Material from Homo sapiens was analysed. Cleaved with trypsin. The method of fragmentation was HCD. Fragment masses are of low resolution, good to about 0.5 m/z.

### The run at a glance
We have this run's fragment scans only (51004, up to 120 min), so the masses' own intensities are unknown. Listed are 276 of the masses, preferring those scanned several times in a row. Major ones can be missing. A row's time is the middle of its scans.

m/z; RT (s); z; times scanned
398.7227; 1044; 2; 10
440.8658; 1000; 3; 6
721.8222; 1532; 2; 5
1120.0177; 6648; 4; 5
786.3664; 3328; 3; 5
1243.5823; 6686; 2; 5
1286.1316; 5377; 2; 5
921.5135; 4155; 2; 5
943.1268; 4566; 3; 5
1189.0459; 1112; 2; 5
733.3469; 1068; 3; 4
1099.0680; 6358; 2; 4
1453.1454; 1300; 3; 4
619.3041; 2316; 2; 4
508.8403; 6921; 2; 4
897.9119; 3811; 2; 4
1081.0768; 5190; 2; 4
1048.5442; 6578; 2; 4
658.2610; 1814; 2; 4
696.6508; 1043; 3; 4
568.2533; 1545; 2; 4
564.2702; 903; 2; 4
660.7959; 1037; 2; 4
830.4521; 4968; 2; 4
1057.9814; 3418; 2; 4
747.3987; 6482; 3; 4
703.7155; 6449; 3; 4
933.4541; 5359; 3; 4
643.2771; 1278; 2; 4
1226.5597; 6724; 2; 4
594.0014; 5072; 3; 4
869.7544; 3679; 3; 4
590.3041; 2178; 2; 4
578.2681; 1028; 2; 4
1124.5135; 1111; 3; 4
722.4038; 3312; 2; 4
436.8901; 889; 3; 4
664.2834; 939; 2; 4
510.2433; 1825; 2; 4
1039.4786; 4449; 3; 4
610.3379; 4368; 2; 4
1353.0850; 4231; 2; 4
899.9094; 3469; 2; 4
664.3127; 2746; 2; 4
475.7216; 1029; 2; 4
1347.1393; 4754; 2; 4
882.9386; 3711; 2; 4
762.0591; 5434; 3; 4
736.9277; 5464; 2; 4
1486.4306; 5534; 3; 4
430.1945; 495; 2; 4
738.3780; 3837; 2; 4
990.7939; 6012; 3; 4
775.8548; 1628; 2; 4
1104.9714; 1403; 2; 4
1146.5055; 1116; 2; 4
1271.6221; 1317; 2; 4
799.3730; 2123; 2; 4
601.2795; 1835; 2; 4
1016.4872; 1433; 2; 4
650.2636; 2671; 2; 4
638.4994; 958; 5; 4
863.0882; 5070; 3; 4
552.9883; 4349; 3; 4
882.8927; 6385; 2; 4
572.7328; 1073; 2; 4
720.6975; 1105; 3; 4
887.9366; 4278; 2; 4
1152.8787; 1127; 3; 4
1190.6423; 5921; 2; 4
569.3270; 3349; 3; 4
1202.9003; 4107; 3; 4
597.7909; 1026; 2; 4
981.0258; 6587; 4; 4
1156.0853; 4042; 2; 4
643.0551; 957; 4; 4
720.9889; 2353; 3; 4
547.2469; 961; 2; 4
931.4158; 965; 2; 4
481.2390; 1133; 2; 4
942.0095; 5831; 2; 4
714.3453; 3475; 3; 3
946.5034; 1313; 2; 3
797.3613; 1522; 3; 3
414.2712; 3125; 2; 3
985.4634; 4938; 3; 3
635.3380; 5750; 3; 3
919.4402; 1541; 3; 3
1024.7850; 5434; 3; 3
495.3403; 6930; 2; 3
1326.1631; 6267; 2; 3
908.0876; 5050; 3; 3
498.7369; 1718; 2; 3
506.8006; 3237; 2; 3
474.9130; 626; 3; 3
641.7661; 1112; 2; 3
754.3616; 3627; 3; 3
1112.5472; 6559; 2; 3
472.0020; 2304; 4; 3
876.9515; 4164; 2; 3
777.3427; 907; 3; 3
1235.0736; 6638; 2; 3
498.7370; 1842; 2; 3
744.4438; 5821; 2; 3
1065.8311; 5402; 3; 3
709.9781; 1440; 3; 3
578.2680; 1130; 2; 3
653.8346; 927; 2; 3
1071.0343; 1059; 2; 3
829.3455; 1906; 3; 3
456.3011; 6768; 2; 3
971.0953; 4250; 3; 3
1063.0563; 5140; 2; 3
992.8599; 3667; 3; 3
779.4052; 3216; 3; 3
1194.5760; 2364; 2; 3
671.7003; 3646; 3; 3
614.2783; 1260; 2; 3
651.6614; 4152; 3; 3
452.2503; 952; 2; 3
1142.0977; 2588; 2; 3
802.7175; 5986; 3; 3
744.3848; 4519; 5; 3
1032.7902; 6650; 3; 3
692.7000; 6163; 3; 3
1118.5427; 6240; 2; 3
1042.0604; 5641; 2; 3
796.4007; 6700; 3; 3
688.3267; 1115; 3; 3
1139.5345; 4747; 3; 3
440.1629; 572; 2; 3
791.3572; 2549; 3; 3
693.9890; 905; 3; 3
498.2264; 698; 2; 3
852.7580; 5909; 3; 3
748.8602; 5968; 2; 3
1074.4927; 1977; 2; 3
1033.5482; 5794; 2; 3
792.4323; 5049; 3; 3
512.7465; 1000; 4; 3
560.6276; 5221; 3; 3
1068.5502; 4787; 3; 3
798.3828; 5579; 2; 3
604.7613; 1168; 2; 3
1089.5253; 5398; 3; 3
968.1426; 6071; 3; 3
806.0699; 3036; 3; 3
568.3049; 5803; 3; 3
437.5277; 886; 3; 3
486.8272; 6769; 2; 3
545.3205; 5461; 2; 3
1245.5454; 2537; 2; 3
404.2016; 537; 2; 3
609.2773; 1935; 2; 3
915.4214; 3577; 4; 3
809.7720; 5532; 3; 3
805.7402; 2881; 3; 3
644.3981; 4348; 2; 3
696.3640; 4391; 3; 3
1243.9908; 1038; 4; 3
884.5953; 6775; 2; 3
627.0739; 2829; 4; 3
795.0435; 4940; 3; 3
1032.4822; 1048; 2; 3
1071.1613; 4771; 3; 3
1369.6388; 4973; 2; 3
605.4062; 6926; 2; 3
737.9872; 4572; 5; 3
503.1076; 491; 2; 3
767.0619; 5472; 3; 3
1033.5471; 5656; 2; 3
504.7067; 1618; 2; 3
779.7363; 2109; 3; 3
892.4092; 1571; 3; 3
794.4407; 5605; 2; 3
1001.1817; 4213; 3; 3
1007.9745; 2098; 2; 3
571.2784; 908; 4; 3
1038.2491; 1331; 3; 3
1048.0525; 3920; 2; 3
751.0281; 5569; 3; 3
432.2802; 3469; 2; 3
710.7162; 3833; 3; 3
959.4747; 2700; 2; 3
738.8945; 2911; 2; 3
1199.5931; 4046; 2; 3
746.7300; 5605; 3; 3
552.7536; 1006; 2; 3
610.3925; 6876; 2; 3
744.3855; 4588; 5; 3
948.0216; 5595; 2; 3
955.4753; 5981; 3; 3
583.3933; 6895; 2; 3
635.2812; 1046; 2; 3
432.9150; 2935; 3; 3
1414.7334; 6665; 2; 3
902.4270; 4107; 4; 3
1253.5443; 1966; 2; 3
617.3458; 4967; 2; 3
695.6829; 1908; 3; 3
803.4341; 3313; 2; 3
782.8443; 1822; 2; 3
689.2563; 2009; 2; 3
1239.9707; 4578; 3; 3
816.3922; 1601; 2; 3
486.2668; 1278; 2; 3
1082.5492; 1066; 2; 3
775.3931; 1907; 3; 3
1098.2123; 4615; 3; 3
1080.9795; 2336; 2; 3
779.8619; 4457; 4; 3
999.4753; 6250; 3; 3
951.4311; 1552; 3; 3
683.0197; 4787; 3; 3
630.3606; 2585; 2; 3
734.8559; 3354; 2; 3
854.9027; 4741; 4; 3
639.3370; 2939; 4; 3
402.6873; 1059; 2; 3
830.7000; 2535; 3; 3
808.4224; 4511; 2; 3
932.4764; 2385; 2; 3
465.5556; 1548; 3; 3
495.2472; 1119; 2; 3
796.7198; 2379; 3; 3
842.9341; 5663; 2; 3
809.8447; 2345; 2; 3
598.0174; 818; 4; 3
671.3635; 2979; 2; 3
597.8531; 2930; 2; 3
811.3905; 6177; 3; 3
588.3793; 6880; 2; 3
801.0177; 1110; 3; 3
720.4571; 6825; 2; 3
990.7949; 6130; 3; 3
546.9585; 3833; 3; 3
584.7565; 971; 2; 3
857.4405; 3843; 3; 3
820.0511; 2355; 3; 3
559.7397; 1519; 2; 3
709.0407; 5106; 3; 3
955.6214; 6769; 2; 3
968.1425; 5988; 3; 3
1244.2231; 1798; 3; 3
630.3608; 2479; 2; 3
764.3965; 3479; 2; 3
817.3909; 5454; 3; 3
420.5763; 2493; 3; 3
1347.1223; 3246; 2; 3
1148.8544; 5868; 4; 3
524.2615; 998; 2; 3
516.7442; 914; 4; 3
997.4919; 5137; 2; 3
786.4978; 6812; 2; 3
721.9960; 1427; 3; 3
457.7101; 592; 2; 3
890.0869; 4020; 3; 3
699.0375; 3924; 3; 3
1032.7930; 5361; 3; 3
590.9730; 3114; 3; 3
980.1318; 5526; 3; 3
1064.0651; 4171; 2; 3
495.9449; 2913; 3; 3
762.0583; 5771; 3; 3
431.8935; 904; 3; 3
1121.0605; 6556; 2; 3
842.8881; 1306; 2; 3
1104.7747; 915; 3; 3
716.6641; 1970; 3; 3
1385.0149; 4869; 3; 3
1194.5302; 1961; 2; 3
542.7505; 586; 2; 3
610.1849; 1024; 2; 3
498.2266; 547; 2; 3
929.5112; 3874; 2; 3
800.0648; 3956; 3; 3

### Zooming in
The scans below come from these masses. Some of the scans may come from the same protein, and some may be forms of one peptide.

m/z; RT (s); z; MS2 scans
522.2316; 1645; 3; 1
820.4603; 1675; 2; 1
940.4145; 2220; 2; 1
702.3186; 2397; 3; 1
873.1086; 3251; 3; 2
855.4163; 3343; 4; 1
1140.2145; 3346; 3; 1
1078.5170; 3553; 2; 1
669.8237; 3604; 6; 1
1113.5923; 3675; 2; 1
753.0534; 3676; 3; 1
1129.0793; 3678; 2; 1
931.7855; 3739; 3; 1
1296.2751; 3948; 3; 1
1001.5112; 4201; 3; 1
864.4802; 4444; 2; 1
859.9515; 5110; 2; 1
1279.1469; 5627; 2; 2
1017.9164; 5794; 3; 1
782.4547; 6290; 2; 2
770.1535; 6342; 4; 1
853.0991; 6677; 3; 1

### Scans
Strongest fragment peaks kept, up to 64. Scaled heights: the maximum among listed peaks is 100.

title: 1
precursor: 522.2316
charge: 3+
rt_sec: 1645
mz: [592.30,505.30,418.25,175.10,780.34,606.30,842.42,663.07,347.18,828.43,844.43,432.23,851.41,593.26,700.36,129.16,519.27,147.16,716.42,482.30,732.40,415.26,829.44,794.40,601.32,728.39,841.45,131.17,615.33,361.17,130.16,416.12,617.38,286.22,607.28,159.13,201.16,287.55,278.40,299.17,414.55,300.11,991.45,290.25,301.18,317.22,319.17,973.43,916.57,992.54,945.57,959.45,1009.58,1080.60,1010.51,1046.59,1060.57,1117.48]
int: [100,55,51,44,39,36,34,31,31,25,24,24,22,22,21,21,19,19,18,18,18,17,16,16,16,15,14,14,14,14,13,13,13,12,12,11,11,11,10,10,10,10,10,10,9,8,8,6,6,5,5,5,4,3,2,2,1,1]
Candidates, best first: unknown

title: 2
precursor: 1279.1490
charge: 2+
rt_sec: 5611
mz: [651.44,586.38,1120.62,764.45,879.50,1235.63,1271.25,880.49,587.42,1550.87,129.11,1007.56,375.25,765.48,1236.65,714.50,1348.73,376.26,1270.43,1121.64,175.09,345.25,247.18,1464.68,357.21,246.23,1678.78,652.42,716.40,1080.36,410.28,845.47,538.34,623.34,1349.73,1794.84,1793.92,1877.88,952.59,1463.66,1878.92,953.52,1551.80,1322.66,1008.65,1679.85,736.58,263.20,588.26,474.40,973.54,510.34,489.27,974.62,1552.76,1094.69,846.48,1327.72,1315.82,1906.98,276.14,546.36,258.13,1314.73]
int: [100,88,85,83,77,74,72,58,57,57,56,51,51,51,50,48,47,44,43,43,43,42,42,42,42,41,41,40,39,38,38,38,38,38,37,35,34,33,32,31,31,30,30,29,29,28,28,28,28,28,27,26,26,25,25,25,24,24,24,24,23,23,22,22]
Candidates, best first:
1. KFVYLLDQSDLDFQEELEVAR	secure
Source protein: Ras GTPase-activating-like protein IQGAP2 (IQGAP2, Q13576)
Annotated peaks: 175.09: y1 | 246.23: y2 | 345.25: y3 | 474.40: y4 | 587.42: y5 | 716.40: y6 | 845.47: y7 | 973.54: y8 | 1120.62: y9 | 1235.63: y10 | 1348.73: y11 | 1463.66: y12 | 1550.87: y13 | 1678.78: y14 | 1793.92: y15 | 1906.98: y16 | 276.14: b2 | 375.25: b3 | 538.34: b4 | 651.44: b5 | 764.45: b6 | 879.50: b7 | 1007.56: b8 | 1094.69: b9 | 1322.66: b11 | 258.13: b2-18 | 357.21: b3-18 | 510.34: a4 | 736.58: a6 | 1270.43: parent-18^2 | 588.26: y5 13C | 652.42: b5 13C | 765.48: b6 13C | 846.48: y7 13C | 1008.65: b8 13C | 1121.64: y9 13C | 1236.65: y10 13C | 1349.73: y11 13C | 1551.80: y13 13C | 1679.85: y14 13C | 1794.84: y15 13C

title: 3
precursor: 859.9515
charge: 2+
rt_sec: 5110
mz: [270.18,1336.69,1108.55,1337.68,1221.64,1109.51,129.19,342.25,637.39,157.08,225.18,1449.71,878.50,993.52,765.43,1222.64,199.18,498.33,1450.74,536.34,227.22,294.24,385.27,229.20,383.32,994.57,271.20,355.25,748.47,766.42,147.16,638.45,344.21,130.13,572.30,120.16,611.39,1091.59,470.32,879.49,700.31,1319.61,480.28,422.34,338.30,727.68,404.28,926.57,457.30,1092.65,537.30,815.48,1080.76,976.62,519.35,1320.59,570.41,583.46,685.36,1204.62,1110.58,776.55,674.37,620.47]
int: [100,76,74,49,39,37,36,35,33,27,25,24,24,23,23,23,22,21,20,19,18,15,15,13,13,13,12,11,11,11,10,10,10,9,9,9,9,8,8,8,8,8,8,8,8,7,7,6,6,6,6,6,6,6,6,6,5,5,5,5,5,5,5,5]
Candidates, best first:
1. GVLLDIDDLQTNQFK	secure
Source protein: Ras GTPase-activating-like protein IQGAP2 (IQGAP2, Q13576)
Annotated peaks: 147.16: y1 | 294.24: y2 | 422.34: y3 | 536.34: y4 | 637.39: y5 | 765.43: y6 | 878.50: y7 | 993.52: y8 | 1108.55: y9 | 1221.64: y10 | 1336.69: y11 | 1449.71: y12 | 157.08: b2 | 270.18: b3 | 383.32: b4 | 498.33: b5 | 611.39: b6 | 404.28: y3-18 | 519.35: y4-17 | 620.47: y5-17 | 748.47: y6-17 | 976.62: y8-17 | 1091.59: y9-17 | 1204.62: y10-17 | 1319.61: y11-17 | 480.28: b5-18 | 129.19: a2 | 355.25: a4 | 470.32: a5 | 583.46: a6 | 926.57: a9 | 120.16: imm F | 537.30: y4 13C | 638.45: y5 13C | 766.42: y6 13C | 879.49: y7 13C | 994.57: y8 13C | 1092.65: y9-17 13C | 1109.51: y9 13C | 1222.64: y10 13C | 1320.59: y11-17 13C | 1337.68: y11 13C | 1450.74: y12 13C

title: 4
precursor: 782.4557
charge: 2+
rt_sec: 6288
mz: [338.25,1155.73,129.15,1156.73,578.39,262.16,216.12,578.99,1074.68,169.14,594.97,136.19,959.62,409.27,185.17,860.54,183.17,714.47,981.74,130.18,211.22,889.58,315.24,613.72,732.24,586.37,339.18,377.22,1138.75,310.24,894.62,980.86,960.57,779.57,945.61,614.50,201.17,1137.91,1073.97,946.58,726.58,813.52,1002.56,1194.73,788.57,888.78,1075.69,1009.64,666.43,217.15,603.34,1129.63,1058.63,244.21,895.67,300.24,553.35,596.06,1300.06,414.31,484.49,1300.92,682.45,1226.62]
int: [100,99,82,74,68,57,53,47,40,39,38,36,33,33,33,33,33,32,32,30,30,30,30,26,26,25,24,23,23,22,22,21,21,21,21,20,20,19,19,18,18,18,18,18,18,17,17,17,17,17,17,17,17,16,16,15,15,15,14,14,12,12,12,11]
Candidates, best first:
1. (pyro)-QLLAPVVKEIIDDK	secure
Source protein: Ras GTPase-activating-like protein IQGAP2 (IQGAP2, Q13576)
Annotated peaks: 262.16: y2 | 377.22: y3 | 603.34: y5 | 860.54: y7 | 959.62: y8 | 1058.63: y9 | 1155.73: y10 | 578.39: y10^2 | 1226.62: y11 | 338.25: b3 | 409.27: b4 | 1074.68: b10 | 129.15: y1-18 | 244.21: y2-18 | 586.37: y5-17 | 310.24: a3 | 960.57: y8 13C | 1075.69: b10 13C | 1156.73: y10 13C

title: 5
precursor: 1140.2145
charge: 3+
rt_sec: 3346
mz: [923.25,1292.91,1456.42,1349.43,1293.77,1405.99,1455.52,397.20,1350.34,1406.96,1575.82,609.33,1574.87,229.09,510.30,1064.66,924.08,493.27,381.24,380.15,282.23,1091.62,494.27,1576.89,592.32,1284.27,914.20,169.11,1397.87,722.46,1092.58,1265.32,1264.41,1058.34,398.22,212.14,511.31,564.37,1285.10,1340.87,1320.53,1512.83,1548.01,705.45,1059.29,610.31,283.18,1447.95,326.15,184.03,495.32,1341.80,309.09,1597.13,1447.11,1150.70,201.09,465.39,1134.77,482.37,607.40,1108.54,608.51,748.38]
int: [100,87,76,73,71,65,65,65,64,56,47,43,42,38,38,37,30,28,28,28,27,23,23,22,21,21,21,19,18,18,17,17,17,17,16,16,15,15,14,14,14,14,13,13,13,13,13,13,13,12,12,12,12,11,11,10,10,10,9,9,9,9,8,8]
Candidates, best first:
1. NNPAIVIIGNNGQIHYDHQNDGASQALASCQR	probable
Source protein: Protein ERGIC-53 (LMAN1, P49257)
Annotated peaks: 493.27: y4 | 564.37: y5 | 748.38: y7 | 1091.62: y11 | 1320.53: y13 | 1264.41: y23^2 | 1292.91: y24^2 | 1349.43: y25^2 | 1405.99: y26^2 | 1455.52: y27^2 | 1064.66: y30^3 | 229.09: b2 | 326.15: b3 | 397.20: b4 | 510.30: b5 | 609.33: b6 | 722.46: b7 | 212.14: b2-17 | 309.09: b3-17 | 380.15: b4-17 | 592.32: b6-17 | 201.09: a2 | 482.37: y9^2 or a5 | 705.45: b7-17 or y19^3 | 398.22: b4 13C | 511.31: b5 13C | 610.31: b6 13C | 1092.58: y11 13C

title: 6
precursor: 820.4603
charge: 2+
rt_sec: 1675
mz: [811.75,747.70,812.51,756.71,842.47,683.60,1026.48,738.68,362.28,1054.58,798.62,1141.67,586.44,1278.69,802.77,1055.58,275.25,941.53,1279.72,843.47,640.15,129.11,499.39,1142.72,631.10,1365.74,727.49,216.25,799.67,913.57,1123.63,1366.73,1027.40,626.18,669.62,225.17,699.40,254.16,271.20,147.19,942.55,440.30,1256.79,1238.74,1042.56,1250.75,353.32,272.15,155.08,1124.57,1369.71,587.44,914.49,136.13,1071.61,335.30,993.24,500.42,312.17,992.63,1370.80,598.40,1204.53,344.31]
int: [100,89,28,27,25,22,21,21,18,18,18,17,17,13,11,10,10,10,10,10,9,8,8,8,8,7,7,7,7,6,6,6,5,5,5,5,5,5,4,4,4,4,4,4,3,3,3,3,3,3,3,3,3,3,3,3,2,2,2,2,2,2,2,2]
Candidates, best first:
1. NRITLEDVISHSKK	secure
Source protein: Ras GTPase-activating-like protein IQGAP2 (IQGAP2, Q13576)
Annotated peaks: 147.19: y1 | 275.25: y2 | 362.28: y3 | 499.39: y4 | 586.44: y5 | 798.62: y7 | 1042.56: y9 | 1256.79: y11 | 1369.71: y12 | 271.20: b2 | 598.40: b5 | 727.49: b6 | 842.47: b7 | 941.53: b8 | 1054.58: b9 | 1141.67: b10 | 1278.69: b11 | 640.15: b11^2 | 1365.74: b12 | 683.60: b12^2 | 747.70: b13^2 | 129.11: y1-18 | 344.31: y3-18 | 1238.74: y11-18 | 254.16: b2-17 | 1123.63: b10-18 | 1250.75: a11 | 811.75: parent-18^2 | 500.42: y4 13C | 587.44: y5 13C | 799.67: y7 13C | 843.47: b7 13C | 942.55: b8 13C | 1055.58: b9 13C | 1142.72: b10 13C | 1279.72: b11 13C | 1366.73: b12 13C | 1370.80: y12 13C

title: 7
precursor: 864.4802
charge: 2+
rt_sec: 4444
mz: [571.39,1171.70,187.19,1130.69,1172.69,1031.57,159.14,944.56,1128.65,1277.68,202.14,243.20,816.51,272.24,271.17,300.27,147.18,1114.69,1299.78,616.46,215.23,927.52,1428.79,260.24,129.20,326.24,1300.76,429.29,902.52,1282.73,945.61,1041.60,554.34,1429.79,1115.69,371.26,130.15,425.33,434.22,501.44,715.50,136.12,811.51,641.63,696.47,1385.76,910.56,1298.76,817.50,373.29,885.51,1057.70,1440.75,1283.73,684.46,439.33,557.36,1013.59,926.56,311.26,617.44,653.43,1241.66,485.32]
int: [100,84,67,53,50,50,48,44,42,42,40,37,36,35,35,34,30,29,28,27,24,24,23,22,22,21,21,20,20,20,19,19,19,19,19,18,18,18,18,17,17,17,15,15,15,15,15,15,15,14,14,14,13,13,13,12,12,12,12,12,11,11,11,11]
Candidates, best first:
1. SVIEQGGIQTVDQLIK	secure
Source protein: Programmed cell death 6-interacting protein (PDCD6IP, Q8WUM4)
Annotated peaks: 147.18: y1 | 260.24: y2 | 373.29: y3 | 501.44: y4 | 616.46: y5 | 715.50: y6 | 816.51: y7 | 944.56: y8 | 1057.70: y9 | 1114.69: y10 | 1171.70: y11 | 1299.78: y12 | 1428.79: y13 | 187.19: b2 | 300.27: b3 | 429.29: b4 | 557.36: b5 | 1013.59: b10 | 129.20: y1-18 | 243.20: y2-17 | 926.56: y8-18 | 927.52: y8-17 | 1282.73: y12-17 | 653.43: b7-18 | 159.14: a2 | 272.24: a3 | 617.44: y5 13C | 817.50: y7 13C | 945.61: y8 13C | 1115.69: y10 13C | 1172.69: y11 13C | 1283.73: y12-17 13C | 1300.76: y12 13C | 1429.79: y13 13C

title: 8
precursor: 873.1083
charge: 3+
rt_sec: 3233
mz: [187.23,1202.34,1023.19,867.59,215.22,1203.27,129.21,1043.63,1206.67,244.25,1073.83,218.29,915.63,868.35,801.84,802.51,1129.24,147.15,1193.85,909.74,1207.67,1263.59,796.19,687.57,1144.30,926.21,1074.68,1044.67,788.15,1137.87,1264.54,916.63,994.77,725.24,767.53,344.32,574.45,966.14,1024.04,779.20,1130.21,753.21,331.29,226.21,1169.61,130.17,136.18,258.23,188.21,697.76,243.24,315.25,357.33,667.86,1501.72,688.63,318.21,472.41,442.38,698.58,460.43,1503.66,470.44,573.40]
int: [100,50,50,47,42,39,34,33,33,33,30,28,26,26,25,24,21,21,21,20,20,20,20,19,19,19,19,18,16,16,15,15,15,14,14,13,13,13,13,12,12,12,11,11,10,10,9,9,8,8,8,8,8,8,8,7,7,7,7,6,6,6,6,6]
Candidates, best first:
1. TLEQTGHVSSENKYQDILNEIAK	secure
Source protein: Ras GTPase-activating-like protein IQGAP2 (IQGAP2, Q13576)
Annotated peaks: 147.15: y1 | 218.29: y2 | 331.29: y3 | 460.43: y4 | 574.45: y5 | 687.57: y6 | 915.63: y8 | 1043.63: y9 | 1206.67: y10 | 667.86: y11^2 | 725.24: y12^2 | 926.21: y16^2 | 994.77: y17^2 | 1023.19: y18^2 | 1073.83: y19^2 | 1137.87: y20^2 | 1202.34: y21^2 | 801.84: y21^3 | 215.22: b2 | 472.41: b4 | 573.40: b5 | 767.53: b7 | 1169.61: b11 | 788.15: b14^2 | 909.74: b16^2 | 966.14: b17^2 | 1144.30: b20^2 | 129.21: y1-18 | 442.38: y4-18 | 187.23: a2 | 344.32: b3 or y6^2 | 136.18: imm Y | 688.63: y6 13C | 916.63: y8 13C | 1044.67: y9 13C | 1207.67: y10 13C

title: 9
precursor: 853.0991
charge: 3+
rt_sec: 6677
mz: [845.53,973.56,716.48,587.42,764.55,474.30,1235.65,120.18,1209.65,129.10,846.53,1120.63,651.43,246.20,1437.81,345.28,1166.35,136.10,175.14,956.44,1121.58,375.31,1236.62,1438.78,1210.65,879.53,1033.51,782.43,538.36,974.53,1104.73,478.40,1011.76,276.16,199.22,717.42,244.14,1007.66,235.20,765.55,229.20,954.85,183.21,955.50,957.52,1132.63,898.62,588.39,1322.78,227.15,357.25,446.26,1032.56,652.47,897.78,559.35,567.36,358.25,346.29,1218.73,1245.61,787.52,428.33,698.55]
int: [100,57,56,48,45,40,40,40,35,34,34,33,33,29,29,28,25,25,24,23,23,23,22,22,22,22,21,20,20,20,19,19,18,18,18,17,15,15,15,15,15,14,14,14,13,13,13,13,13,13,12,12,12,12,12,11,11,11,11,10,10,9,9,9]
Same neutral mass as scan 2, at another charge, but 18 min later. Recurring here: scan 2's y3, y4, y5, y6, y7, y8, y9 and y10.
Candidates, best first:
1. KFVYLLDQSDLDFQEELEVAR	secure
Source protein: Ras GTPase-activating-like protein IQGAP2 (IQGAP2, Q13576)
Annotated peaks: 175.14: y1 | 246.20: y2 | 345.28: y3 | 474.30: y4 | 587.42: y5 | 716.48: y6 | 845.53: y7 | 973.56: y8 | 1120.63: y9 | 1235.65: y10 | 897.78: y15^2 | 276.16: b2 | 375.31: b3 | 538.36: b4 | 651.43: b5 | 764.55: b6 | 879.53: b7 | 1007.66: b8 | 1209.65: b10 | 1322.78: b11 | 1437.81: b12 | 229.20: y2-17 | 955.50: y8-18 | 1132.63: y19-18^2 | 357.25: b3-18 | 120.18: imm F | 136.10: imm Y | 588.39: y5 13C | 652.47: b5 13C | 717.42: y6 13C | 765.55: b6 13C | 846.53: y7 13C | 974.53: y8 13C | 1121.58: y9 13C | 1210.65: b10 13C | 1236.62: y10 13C | 1438.78: b12 13C

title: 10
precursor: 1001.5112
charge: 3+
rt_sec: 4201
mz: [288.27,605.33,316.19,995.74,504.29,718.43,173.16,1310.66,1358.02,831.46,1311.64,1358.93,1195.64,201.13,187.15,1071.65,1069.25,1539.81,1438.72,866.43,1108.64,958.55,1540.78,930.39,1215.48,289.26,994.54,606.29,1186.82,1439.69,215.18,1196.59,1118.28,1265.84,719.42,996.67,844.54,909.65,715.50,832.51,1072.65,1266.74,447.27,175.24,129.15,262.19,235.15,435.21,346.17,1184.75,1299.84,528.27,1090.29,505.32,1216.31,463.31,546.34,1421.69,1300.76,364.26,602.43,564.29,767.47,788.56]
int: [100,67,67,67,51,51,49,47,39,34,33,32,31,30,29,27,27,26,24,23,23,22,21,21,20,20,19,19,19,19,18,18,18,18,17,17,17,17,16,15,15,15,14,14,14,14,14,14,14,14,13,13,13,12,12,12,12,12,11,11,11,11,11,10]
Compared with scan 8, the neutral mass is about 385.21 Da heavier. The peaks in common include that scan's b2, b7 and b14^2. Moved by the same mass, divided by the ion's charge: that scan's y18^2 to 1215.48 (y21^2 here), y21^3 to 930.39 (y24^3 here).
Candidates, best first:
1. TLEQTGHVSSEN(deam)KYQDILNEIAKDIR	uncertain
2. TLEQTGHVSSENKYQDILNEIAKDIR at M+1	outside chance
3. TLEQTGHVSSENKYQ(deam)DILNEIAKDIR	outside chance
Source protein: Ras GTPase-activating-like protein IQGAP2 (IQGAP2, Q13576)
Annotated peaks for the first candidate: 175.24: y1 | 288.27: y2 | 602.43: y5 | 715.50: y6 | 844.54: y7 | 958.55: y8 | 1071.65: y9 | 1184.75: y10 | 1299.84: y11 | 1069.25: y18^2 | 1215.48: y21^2 | 930.39: y24^3 | 215.18: b2 | 767.47: b7 | 866.43: b8 | 788.56: b14^2 | 1358.02: b24^2 | 187.15: a2 | 316.19: a3 | 995.74: parent-18^3 | 1072.65: y9 13C

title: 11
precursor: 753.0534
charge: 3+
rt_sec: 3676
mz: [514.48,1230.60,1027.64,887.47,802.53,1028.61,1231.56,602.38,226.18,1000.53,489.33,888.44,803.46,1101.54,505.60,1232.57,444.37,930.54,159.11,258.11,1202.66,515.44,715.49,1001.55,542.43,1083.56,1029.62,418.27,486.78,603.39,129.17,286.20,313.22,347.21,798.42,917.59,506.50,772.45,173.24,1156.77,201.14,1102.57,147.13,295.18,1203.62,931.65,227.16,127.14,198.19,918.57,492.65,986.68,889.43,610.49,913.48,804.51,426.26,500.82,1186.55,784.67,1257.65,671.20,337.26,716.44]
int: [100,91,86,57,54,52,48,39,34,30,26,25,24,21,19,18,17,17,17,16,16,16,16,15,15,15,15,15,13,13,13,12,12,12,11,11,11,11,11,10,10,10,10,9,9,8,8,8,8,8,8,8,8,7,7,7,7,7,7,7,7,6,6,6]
Candidates, best first:
1. VWSRNEDITEPQSILAAAEK	secure
Source protein: Glutathione S-transferase kappa 1 (GSTK1, Q9Y2Q3)
Annotated peaks: 147.13: y1 | 347.21: y3 | 418.27: y4 | 489.33: y5 | 602.38: y6 | 715.49: y7 | 802.53: y8 | 930.54: y9 | 1027.64: y10 | 514.48: y10^2 | 1156.77: y11 | 1257.65: y12 | 986.68: y18^2 | 286.20: b2 | 772.45: b6 | 887.47: b7 | 444.37: b7^2 | 1000.53: b8 | 500.82: b8^2 | 1101.54: b9 | 1230.60: b10 | 129.17: y1-18 | 913.48: y9-17 | 1083.56: b9-18 | 258.11: a2 or y2-18 | 159.11: imm W | 603.39: y6 13C | 716.44: y7 13C | 803.46: y8 13C | 888.44: b7 13C | 931.65: y9 13C | 1001.55: b8 13C | 1028.61: y10 13C | 1102.57: b9 13C | 1231.56: b10 13C

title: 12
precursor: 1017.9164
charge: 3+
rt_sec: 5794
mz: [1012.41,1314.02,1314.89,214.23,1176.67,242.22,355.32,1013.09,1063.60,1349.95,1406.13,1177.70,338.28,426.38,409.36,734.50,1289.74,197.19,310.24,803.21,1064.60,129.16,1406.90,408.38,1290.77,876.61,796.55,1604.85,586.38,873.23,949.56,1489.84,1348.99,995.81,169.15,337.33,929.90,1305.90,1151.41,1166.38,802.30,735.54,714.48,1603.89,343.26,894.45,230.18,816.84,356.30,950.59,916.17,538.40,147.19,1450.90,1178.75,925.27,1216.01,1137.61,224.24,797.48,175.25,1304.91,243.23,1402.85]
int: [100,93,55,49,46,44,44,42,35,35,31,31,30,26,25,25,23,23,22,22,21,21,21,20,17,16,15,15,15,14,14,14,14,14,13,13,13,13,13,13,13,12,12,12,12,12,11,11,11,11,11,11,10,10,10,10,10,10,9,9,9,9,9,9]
Candidates, best first:
1. QLLAPVVKEIIDDKSLIINTNPVEVYK	secure
Source protein: Ras GTPase-activating-like protein IQGAP2 (IQGAP2, Q13576)
Annotated peaks: 147.19: y1 | 310.24: y2 | 409.36: y3 | 538.40: y4 | 734.50: y6 | 949.56: y8 | 1063.60: y9 | 1176.67: y10 | 1289.74: y11 | 1402.85: y12 | 1489.84: y13 | 1166.38: y20^2 | 1216.01: y21^2 | 1314.02: y23^2 | 1406.13: y25^2 | 242.22: b2 | 355.32: b3 | 426.38: b4 | 129.16: y1-18 | 1304.91: y23-18^2 | 224.24: b2-18 | 337.33: b3-18 | 338.28: b3-17 | 408.38: b4-18 | 873.23: b16-18^2 | 214.23: a2 | 356.30: b3 13C | 735.54: y6 13C | 1064.60: y9 13C | 1177.70: y10 13C | 1290.77: y11 13C

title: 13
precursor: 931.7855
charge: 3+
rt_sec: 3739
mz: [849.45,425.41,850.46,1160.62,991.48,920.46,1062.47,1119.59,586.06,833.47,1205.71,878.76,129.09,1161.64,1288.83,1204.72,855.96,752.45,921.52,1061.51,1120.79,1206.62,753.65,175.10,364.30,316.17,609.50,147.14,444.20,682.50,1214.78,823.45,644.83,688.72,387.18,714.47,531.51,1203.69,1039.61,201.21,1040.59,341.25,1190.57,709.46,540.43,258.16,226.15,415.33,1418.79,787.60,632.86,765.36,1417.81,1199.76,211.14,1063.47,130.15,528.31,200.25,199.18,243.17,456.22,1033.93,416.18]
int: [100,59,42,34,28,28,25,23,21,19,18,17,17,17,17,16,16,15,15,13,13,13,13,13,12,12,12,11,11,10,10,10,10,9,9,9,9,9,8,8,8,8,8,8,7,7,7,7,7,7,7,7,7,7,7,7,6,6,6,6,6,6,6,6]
Candidates, best first:
1. (ac)-SVPQIHVEEVGAEEGAGAAAPPDDHLR	secure
Source protein: Protein FAM167A (FAM167A, Q96KS9)
Annotated peaks: 175.10: y1 | 540.43: y4 | 752.45: y6 | 849.45: y7 | 920.46: y8 | 991.48: y9 | 1062.47: y10 | 1119.59: y11 | 1190.57: y12 | 688.72: y14^2 | 823.45: y24^3 | 855.96: y25^3 | 1061.51: b9 | 531.51: b9^2 | 1160.62: b10 | 609.50: b11^2 | 644.83: b12^2 | 1417.81: b13 | 709.46: b13^2 | 211.14: b2-18 | 1199.76: b11-18 | 201.21: a2 | 425.41: y3 or y7^2 | 850.46: y7 13C | 921.52: y8 13C | 1063.47: y10 13C | 1120.79: y11 13C | 1161.64: b10 13C | 1418.79: b13 13C

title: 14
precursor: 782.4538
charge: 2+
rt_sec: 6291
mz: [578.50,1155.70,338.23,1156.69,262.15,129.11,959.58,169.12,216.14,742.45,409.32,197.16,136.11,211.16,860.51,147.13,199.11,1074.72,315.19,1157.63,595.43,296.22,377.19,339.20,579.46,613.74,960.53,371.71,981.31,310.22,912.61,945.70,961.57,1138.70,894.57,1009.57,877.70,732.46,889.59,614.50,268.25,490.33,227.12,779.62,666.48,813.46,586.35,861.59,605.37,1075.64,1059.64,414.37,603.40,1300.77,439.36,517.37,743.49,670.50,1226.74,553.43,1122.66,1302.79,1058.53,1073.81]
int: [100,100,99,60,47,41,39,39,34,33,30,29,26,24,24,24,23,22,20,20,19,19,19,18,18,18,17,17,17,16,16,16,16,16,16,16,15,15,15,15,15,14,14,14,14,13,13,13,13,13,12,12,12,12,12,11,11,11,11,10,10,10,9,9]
Same precursor as scan 4 and at about the same time. Recurring here: scan 4's y3, y5, y7, y8, y9, y10, y10^2 and y11.
Candidates, best first:
1. (pyro)-QLLAPVVKEIIDDK	secure
Source protein: Ras GTPase-activating-like protein IQGAP2 (IQGAP2, Q13576)
Annotated peaks: 147.13: y1 | 262.15: y2 | 377.19: y3 | 490.33: y4 | 603.40: y5 | 732.46: y6 | 860.51: y7 | 959.58: y8 | 1058.53: y9 | 1155.70: y10 | 578.50: y10^2 | 1226.74: y11 | 670.50: y12^2 | 338.23: b3 | 409.32: b4 | 605.37: b6 | 1074.72: b10 | 1302.79: b12 | 129.11: y1-18 | 586.35: y5-17 | 1138.70: y10-17 | 197.16: a2 | 310.22: a3 | 861.59: y7 13C | 960.53: y8 13C | 1075.64: b10 13C | 1156.69: y10 13C

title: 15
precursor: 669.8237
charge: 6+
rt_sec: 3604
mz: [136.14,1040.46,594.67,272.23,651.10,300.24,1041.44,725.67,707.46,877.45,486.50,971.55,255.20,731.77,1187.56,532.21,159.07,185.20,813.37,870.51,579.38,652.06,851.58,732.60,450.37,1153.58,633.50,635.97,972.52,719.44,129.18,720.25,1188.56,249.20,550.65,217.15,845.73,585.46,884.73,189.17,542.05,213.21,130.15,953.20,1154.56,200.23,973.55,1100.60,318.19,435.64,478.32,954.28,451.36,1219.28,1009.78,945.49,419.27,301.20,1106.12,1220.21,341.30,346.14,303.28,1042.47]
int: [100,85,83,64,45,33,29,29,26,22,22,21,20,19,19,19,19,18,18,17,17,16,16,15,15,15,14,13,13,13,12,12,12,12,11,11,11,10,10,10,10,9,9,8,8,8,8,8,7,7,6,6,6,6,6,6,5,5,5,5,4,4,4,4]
Candidates, best first:
1. VLQHAASNKLFEGENEHLSSMNNYLSETYQEFRK	secure
Source protein: Ras GTPase-activating-like protein IQGAP2 (IQGAP2, Q13576)
Annotated peaks: 303.28: y2 | 450.37: y3 | 579.38: y4 | 870.51: y6 | 971.55: y7 | 486.50: y7^2 | 1100.60: y8 | 1187.56: y9 | 594.67: y9^2 | 651.10: y10^2 | 213.21: b2 | 341.30: b3 | 478.32: b4 | 884.73: b16^2 | 953.20: b17^2 | 635.97: b17^3 | 1009.78: b18^2 | 1219.28: b22^2 | 813.37: b22^3 | 129.18: y1-18 | 185.20: a2 | 707.46: y5 or b7 | 136.14: imm Y | 972.52: y7 13C

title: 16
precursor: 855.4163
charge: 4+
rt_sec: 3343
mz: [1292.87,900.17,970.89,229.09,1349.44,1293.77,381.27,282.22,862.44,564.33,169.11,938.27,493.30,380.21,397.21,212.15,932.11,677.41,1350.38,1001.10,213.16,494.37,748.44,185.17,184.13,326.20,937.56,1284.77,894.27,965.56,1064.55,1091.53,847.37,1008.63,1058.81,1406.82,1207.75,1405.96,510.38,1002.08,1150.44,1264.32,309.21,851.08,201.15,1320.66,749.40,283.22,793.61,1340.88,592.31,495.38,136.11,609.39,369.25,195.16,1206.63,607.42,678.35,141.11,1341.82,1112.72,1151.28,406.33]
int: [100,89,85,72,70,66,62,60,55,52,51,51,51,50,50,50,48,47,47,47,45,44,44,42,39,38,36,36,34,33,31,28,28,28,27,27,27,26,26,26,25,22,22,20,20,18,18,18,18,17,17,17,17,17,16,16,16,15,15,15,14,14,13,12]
Same neutral mass as scan 5, at another charge and at about the same time. Recurring here: scan 5's y7, y11, y13, y23^2, y24^2, y25^2, y26^2 and y30^3.
Candidates, best first:
1. NNPAIVIIGNNGQIHYDHQNDGASQALASCQR	probable
Source protein: Protein ERGIC-53 (LMAN1, P49257)
Annotated peaks: 406.33: y3 | 493.30: y4 | 564.33: y5 | 677.41: y6 | 748.44: y7 | 1091.53: y11 | 1206.63: y12 | 1320.66: y13 | 793.61: y15^2 | 1001.10: y18^2 | 1150.44: y21^2 | 1264.32: y23^2 | 1292.87: y24^2 | 862.44: y24^3 | 1349.44: y25^2 | 900.17: y25^3 | 1405.96: y26^2 | 937.56: y26^3 | 970.89: y27^3 | 1064.55: y30^3 | 229.09: b2 | 326.20: b3 | 397.21: b4 | 510.38: b5 | 609.39: b6 | 1112.72: y20-18^2 | 212.15: b2-17 | 309.21: b3-17 | 380.21: b4-17 | 592.31: b6-17 | 201.15: a2 | 369.25: a4 | 136.11: imm Y | 678.35: y6 13C | 749.40: y7 13C

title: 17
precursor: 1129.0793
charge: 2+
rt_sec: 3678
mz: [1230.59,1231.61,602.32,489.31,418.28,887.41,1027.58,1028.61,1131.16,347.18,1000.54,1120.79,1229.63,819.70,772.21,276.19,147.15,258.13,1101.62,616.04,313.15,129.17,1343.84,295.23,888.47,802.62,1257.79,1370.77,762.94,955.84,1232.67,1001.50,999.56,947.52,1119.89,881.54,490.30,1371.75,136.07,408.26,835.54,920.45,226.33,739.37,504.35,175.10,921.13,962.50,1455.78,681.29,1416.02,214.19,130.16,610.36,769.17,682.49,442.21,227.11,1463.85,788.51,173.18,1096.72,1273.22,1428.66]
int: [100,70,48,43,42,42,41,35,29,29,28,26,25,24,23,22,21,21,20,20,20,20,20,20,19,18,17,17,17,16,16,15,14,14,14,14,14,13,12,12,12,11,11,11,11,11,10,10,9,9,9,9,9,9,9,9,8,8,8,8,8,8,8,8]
Same neutral mass as scan 11, at another charge and at about the same time. The peaks in common include that scan's y1, y3, y4, y5, y6, y8, y10 and y12.
Candidates, best first:
1. VWSRNEDITEPQSILAAAEK	secure
Source protein: Glutathione S-transferase kappa 1 (GSTK1, Q9Y2Q3)
Annotated peaks: 147.15: y1 | 276.19: y2 | 347.18: y3 | 418.28: y4 | 489.31: y5 | 602.32: y6 | 802.62: y8 | 1027.58: y10 | 1257.79: y12 | 1370.77: y13 | 887.41: b7 | 1000.54: b8 | 1101.62: b9 | 1230.59: b10 | 616.04: b10^2 | 1455.78: b12 | 920.45: b16^2 | 129.17: y1-18 | 258.13: a2 or y2-18 | 490.30: y5 13C | 888.47: b7 13C | 1001.50: b8 13C | 1231.61: b10 13C | 1371.75: y13 13C

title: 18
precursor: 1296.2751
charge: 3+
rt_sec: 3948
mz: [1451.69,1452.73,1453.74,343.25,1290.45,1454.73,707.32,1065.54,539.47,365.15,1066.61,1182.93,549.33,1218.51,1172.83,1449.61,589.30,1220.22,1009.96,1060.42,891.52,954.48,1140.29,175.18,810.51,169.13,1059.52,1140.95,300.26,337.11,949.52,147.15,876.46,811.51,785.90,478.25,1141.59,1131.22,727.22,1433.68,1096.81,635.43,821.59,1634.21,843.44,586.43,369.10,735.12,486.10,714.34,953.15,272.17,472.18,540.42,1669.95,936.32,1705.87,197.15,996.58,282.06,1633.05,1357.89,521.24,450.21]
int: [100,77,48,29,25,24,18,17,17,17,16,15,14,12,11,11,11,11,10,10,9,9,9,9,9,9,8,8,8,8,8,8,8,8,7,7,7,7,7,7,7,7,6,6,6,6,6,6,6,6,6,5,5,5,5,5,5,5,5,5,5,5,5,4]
Candidates, best first:
1. VLQHAASNKLFEGENEHLSSMN(deam)NYLSETYQEFR	outside chance
2. VLQHAASNKLFEGEN(deam)EHLSSMNNYLSETYQEFR	outside chance
3. VLQHAASNKLFEGENEHLSSMNNYLSETYQEFR at M+1	outside chance
Source protein: Ras GTPase-activating-like protein IQGAP2 (IQGAP2, Q13576), if the peptide is right
Annotated peaks for the first candidate: 175.18: y1 | 843.44: y6 | 1059.52: y8 | 1449.61: y11 | 1060.42: y17^2 | 1634.21: y27^2 | 1669.95: y28^2 | 1182.93: y30^3 | 478.25: b4 | 549.33: b5 | 707.32: b7 | 821.59: b8 | 949.52: b9 | 953.15: b17^2 | 1096.81: b20^2 | 954.48: y7-18 | 450.21: a4 | 1172.83: y9 or y19-18^2 | 1290.45: parent-18^3

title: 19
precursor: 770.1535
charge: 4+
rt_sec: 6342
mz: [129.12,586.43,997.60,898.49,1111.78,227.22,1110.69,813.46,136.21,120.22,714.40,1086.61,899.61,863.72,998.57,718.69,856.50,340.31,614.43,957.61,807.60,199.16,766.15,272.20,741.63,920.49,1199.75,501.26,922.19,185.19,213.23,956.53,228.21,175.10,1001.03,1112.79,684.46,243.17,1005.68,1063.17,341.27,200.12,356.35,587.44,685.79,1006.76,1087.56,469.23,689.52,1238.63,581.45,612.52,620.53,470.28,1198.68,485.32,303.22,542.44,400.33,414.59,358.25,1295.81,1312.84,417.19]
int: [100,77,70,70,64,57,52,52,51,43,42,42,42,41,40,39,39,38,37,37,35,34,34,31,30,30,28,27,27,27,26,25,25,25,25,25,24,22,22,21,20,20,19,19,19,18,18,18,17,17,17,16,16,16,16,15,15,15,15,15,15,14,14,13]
Candidates, best first:
1. NSIHEKFPDATEDELLKIVGNLLYYR	secure
Source protein: Ras GTPase-activating-like protein IQGAP2 (IQGAP2, Q13576)
Annotated peaks: 175.10: y1 | 501.26: y3 | 614.43: y4 | 898.49: y7 | 997.60: y8 | 1110.69: y9 | 1238.63: y10 | 1005.68: y17^2 | 1063.17: y18^2 | 1111.78: y19^2 | 741.63: y19^3 | 922.19: y23^3 | 581.45: b5 | 856.50: b7 | 807.60: b14^2 | 863.72: b15^2 | 920.49: b16^2 | 185.19: b2-17 | 120.22: imm F | 136.21: imm Y | 899.61: y7 13C | 998.57: y8 13C

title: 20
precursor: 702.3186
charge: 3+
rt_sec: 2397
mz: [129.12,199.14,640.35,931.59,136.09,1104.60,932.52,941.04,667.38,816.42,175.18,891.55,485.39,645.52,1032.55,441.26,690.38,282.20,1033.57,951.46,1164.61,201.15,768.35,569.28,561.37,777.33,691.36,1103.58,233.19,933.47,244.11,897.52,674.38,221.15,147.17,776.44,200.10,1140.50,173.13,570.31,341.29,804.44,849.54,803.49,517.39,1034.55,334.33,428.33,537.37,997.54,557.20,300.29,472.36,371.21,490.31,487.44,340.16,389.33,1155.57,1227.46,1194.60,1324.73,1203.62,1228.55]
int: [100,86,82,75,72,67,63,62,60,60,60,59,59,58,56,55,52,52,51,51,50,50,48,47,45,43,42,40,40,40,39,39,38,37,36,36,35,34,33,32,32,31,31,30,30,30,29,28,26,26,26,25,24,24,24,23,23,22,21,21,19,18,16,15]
Candidates, best first:
1. FIQQTYPSGGEEQAQYCR	probable
Source protein: Programmed cell death 6-interacting protein (PDCD6IP, Q8WUM4)
Annotated peaks: 175.18: y1 | 441.26: y3 | 221.15: y3^2 | 569.28: y4 | 640.35: y5 | 768.35: y6 | 897.52: y7 | 1140.50: y10 | 1227.46: y11 | 1324.73: y12 | 389.33: b3 | 517.39: b4 | 371.21: b3-18 | 233.19: a2 | 136.09: imm Y | 1228.55: y11 13C

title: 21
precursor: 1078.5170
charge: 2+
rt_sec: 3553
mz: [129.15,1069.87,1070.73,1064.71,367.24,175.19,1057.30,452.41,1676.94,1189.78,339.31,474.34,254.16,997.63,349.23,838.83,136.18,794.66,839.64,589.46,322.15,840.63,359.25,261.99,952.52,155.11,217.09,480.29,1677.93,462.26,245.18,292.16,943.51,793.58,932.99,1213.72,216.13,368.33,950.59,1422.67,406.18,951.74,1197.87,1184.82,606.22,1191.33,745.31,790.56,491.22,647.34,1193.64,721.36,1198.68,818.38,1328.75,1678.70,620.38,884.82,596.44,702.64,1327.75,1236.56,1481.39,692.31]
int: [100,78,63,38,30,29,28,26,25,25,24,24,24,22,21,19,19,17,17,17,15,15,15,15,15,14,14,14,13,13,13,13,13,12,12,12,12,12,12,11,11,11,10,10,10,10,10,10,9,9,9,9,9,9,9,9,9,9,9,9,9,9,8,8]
Candidates, best first: no peptide assigned

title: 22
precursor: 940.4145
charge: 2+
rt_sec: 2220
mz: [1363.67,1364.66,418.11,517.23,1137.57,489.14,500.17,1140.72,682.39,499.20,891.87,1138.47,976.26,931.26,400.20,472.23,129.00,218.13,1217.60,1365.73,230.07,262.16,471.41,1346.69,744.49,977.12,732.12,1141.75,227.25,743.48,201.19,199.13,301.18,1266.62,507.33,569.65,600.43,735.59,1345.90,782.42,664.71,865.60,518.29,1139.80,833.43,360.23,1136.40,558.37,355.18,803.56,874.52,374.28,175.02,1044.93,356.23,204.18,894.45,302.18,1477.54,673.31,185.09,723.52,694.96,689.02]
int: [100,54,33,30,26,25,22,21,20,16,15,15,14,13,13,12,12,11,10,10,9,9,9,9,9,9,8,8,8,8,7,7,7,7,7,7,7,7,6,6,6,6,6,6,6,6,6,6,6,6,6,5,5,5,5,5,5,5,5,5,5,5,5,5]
Candidates, best first:
1. EACNVPEPEEKFNMDK	probable
Source protein: Ras GTPase-activating-like protein IQGAP2 (IQGAP2, Q13576)
Annotated peaks: 262.16: y2 | 507.33: y4 | 782.42: y6 | 1137.57: y9 | 1266.62: y10 | 1363.67: y11 | 682.39: y11^2 | 732.12: y12^2 | 201.19: b2 | 418.11: b4 | 517.23: b5 | 744.49: b13^2 | 894.45: y7-17 | 1346.69: y11-17 | 673.31: y11-18^2 | 400.20: b4-18 | 499.20: b5-18 | 500.17: b5-17 | 489.14: a5 or y4-18 | 931.26: parent-18^2 | 518.29: b5 13C | 1138.47: y9 13C | 1364.66: y11 13C

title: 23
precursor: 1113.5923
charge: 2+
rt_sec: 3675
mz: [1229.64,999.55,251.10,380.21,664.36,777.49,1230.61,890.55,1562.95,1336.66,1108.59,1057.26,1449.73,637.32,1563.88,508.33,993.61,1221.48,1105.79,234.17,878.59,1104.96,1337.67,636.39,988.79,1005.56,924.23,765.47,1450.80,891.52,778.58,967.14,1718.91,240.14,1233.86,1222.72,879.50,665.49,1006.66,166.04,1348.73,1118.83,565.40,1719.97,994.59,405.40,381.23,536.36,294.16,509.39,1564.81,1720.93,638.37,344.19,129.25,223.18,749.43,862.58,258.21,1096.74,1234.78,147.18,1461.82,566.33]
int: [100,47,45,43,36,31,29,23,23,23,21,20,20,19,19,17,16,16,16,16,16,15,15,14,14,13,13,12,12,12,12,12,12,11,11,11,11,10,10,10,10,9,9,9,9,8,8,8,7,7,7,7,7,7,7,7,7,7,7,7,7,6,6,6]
Compared with scan 3, this peptide measures about 507.28 Da heavier. The peaks in common include scan 3's y4, y5, y6, y7, y8, y9, y11 and y12. Moved by the same mass: scan 3's b2 to 664.36 (b6 here), b3 to 777.49 (b7 here), b4 to 890.55 (b8 here), b5 to 1005.56 (b9 here).
Candidates, best first:
1. LHEKGVLLDIDDLQTNQFK	secure
Source protein: Ras GTPase-activating-like protein IQGAP2 (IQGAP2, Q13576)
Annotated peaks: 147.18: y1 | 294.16: y2 | 536.36: y4 | 637.32: y5 | 765.47: y6 | 878.59: y7 | 993.61: y8 | 1108.59: y9 | 1336.66: y11 | 1449.73: y12 | 1562.95: y13 | 1718.91: y15 | 924.23: y16^2 | 988.79: y17^2 | 1057.26: y18^2 | 251.10: b2 | 380.21: b3 | 508.33: b4 | 565.40: b5 | 664.36: b6 | 777.49: b7 | 890.55: b8 | 1005.56: b9 | 1348.73: b12 | 1461.82: b13 | 967.14: b17^2 | 129.25: y1-18 | 234.17: b2-17 | 223.18: a2 | 636.39: a6 | 749.43: a7 | 862.58: a8 | 381.23: b3 13C | 509.39: b4 13C | 638.37: y5 13C | 665.49: b6 13C | 778.58: b7 13C | 879.50: y7 13C | 891.52: b8 13C | 994.59: y8 13C | 1006.66: b9 13C | 1337.67: y11 13C | 1450.80: y12 13C | 1563.88: y13 13C | 1719.97: y15 13C

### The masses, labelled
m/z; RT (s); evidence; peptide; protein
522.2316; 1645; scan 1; unlabelled; -
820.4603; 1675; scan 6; NRITLEDVISHSKK; IQGAP2
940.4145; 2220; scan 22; EACNVPEPEEKFNMDK; IQGAP2
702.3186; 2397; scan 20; FIQQTYPSGGEEQAQYCR; PDCD6IP
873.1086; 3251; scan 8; TLEQTGHVSSENKYQDILNEIAK; IQGAP2
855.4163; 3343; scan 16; NNPAIVIIGNNGQIHYDHQNDGASQALASCQR; LMAN1
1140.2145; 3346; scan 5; NNPAIVIIGNNGQIHYDHQNDGASQALASCQR; LMAN1
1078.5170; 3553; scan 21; unlabelled; -
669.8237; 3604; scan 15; VLQHAASNKLFEGENEHLSSMNNYLSETYQEFRK; IQGAP2
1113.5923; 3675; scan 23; LHEKGVLLDIDDLQTNQFK; IQGAP2
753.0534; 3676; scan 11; VWSRNEDITEPQSILAAAEK; GSTK1
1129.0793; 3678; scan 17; VWSRNEDITEPQSILAAAEK; GSTK1
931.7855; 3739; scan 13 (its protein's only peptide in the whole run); (ac)-SVPQIHVEEVGAEEGAGAAAPPDDHLR; FAM167A (rests on one peptide)
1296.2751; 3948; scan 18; VLQHAASNKLFEGENEHLSSMN(deam)NYLSETYQEFR (only a guess); IQGAP2, if the peptide is right
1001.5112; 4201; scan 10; TLEQTGHVSSEN(deam)KYQDILNEIAKDIR (modification uncertain); IQGAP2
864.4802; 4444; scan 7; SVIEQGGIQTVDQLIK; PDCD6IP
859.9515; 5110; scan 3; GVLLDIDDLQTNQFK; IQGAP2
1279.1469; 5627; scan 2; KFVYLLDQSDLDFQEELEVAR; IQGAP2
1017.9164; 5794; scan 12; QLLAPVVKEIIDDKSLIINTNPVEVYK; IQGAP2
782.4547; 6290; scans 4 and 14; (pyro)-QLLAPVVKEIIDDK; IQGAP2
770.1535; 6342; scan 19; NSIHEKFPDATEDELLKIVGNLLYYR; IQGAP2
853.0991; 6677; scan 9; KFVYLLDQSDLDFQEELEVAR; IQGAP2

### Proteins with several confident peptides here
- Scans 2, 3, 4, 6, 8, 9, 10, 12, 14, 15, 19, 22 and 23: 11 peptides of Ras GTPase-activating-like protein IQGAP2 (IQGAP2, Q13576). These scans cover residues 786-806, 838-851, 983-1009, 1082-1107, 1144-1177, 1181-1196, 1380-1405 and 1486-1504 of its 1575 residues. Scan 18 may belong here too.
- Scans 7 and 20: 2 peptides of Programmed cell death 6-interacting protein (PDCD6IP, Q8WUM4). These scans cover residues 24-41 and 423-438 of its 868 residues.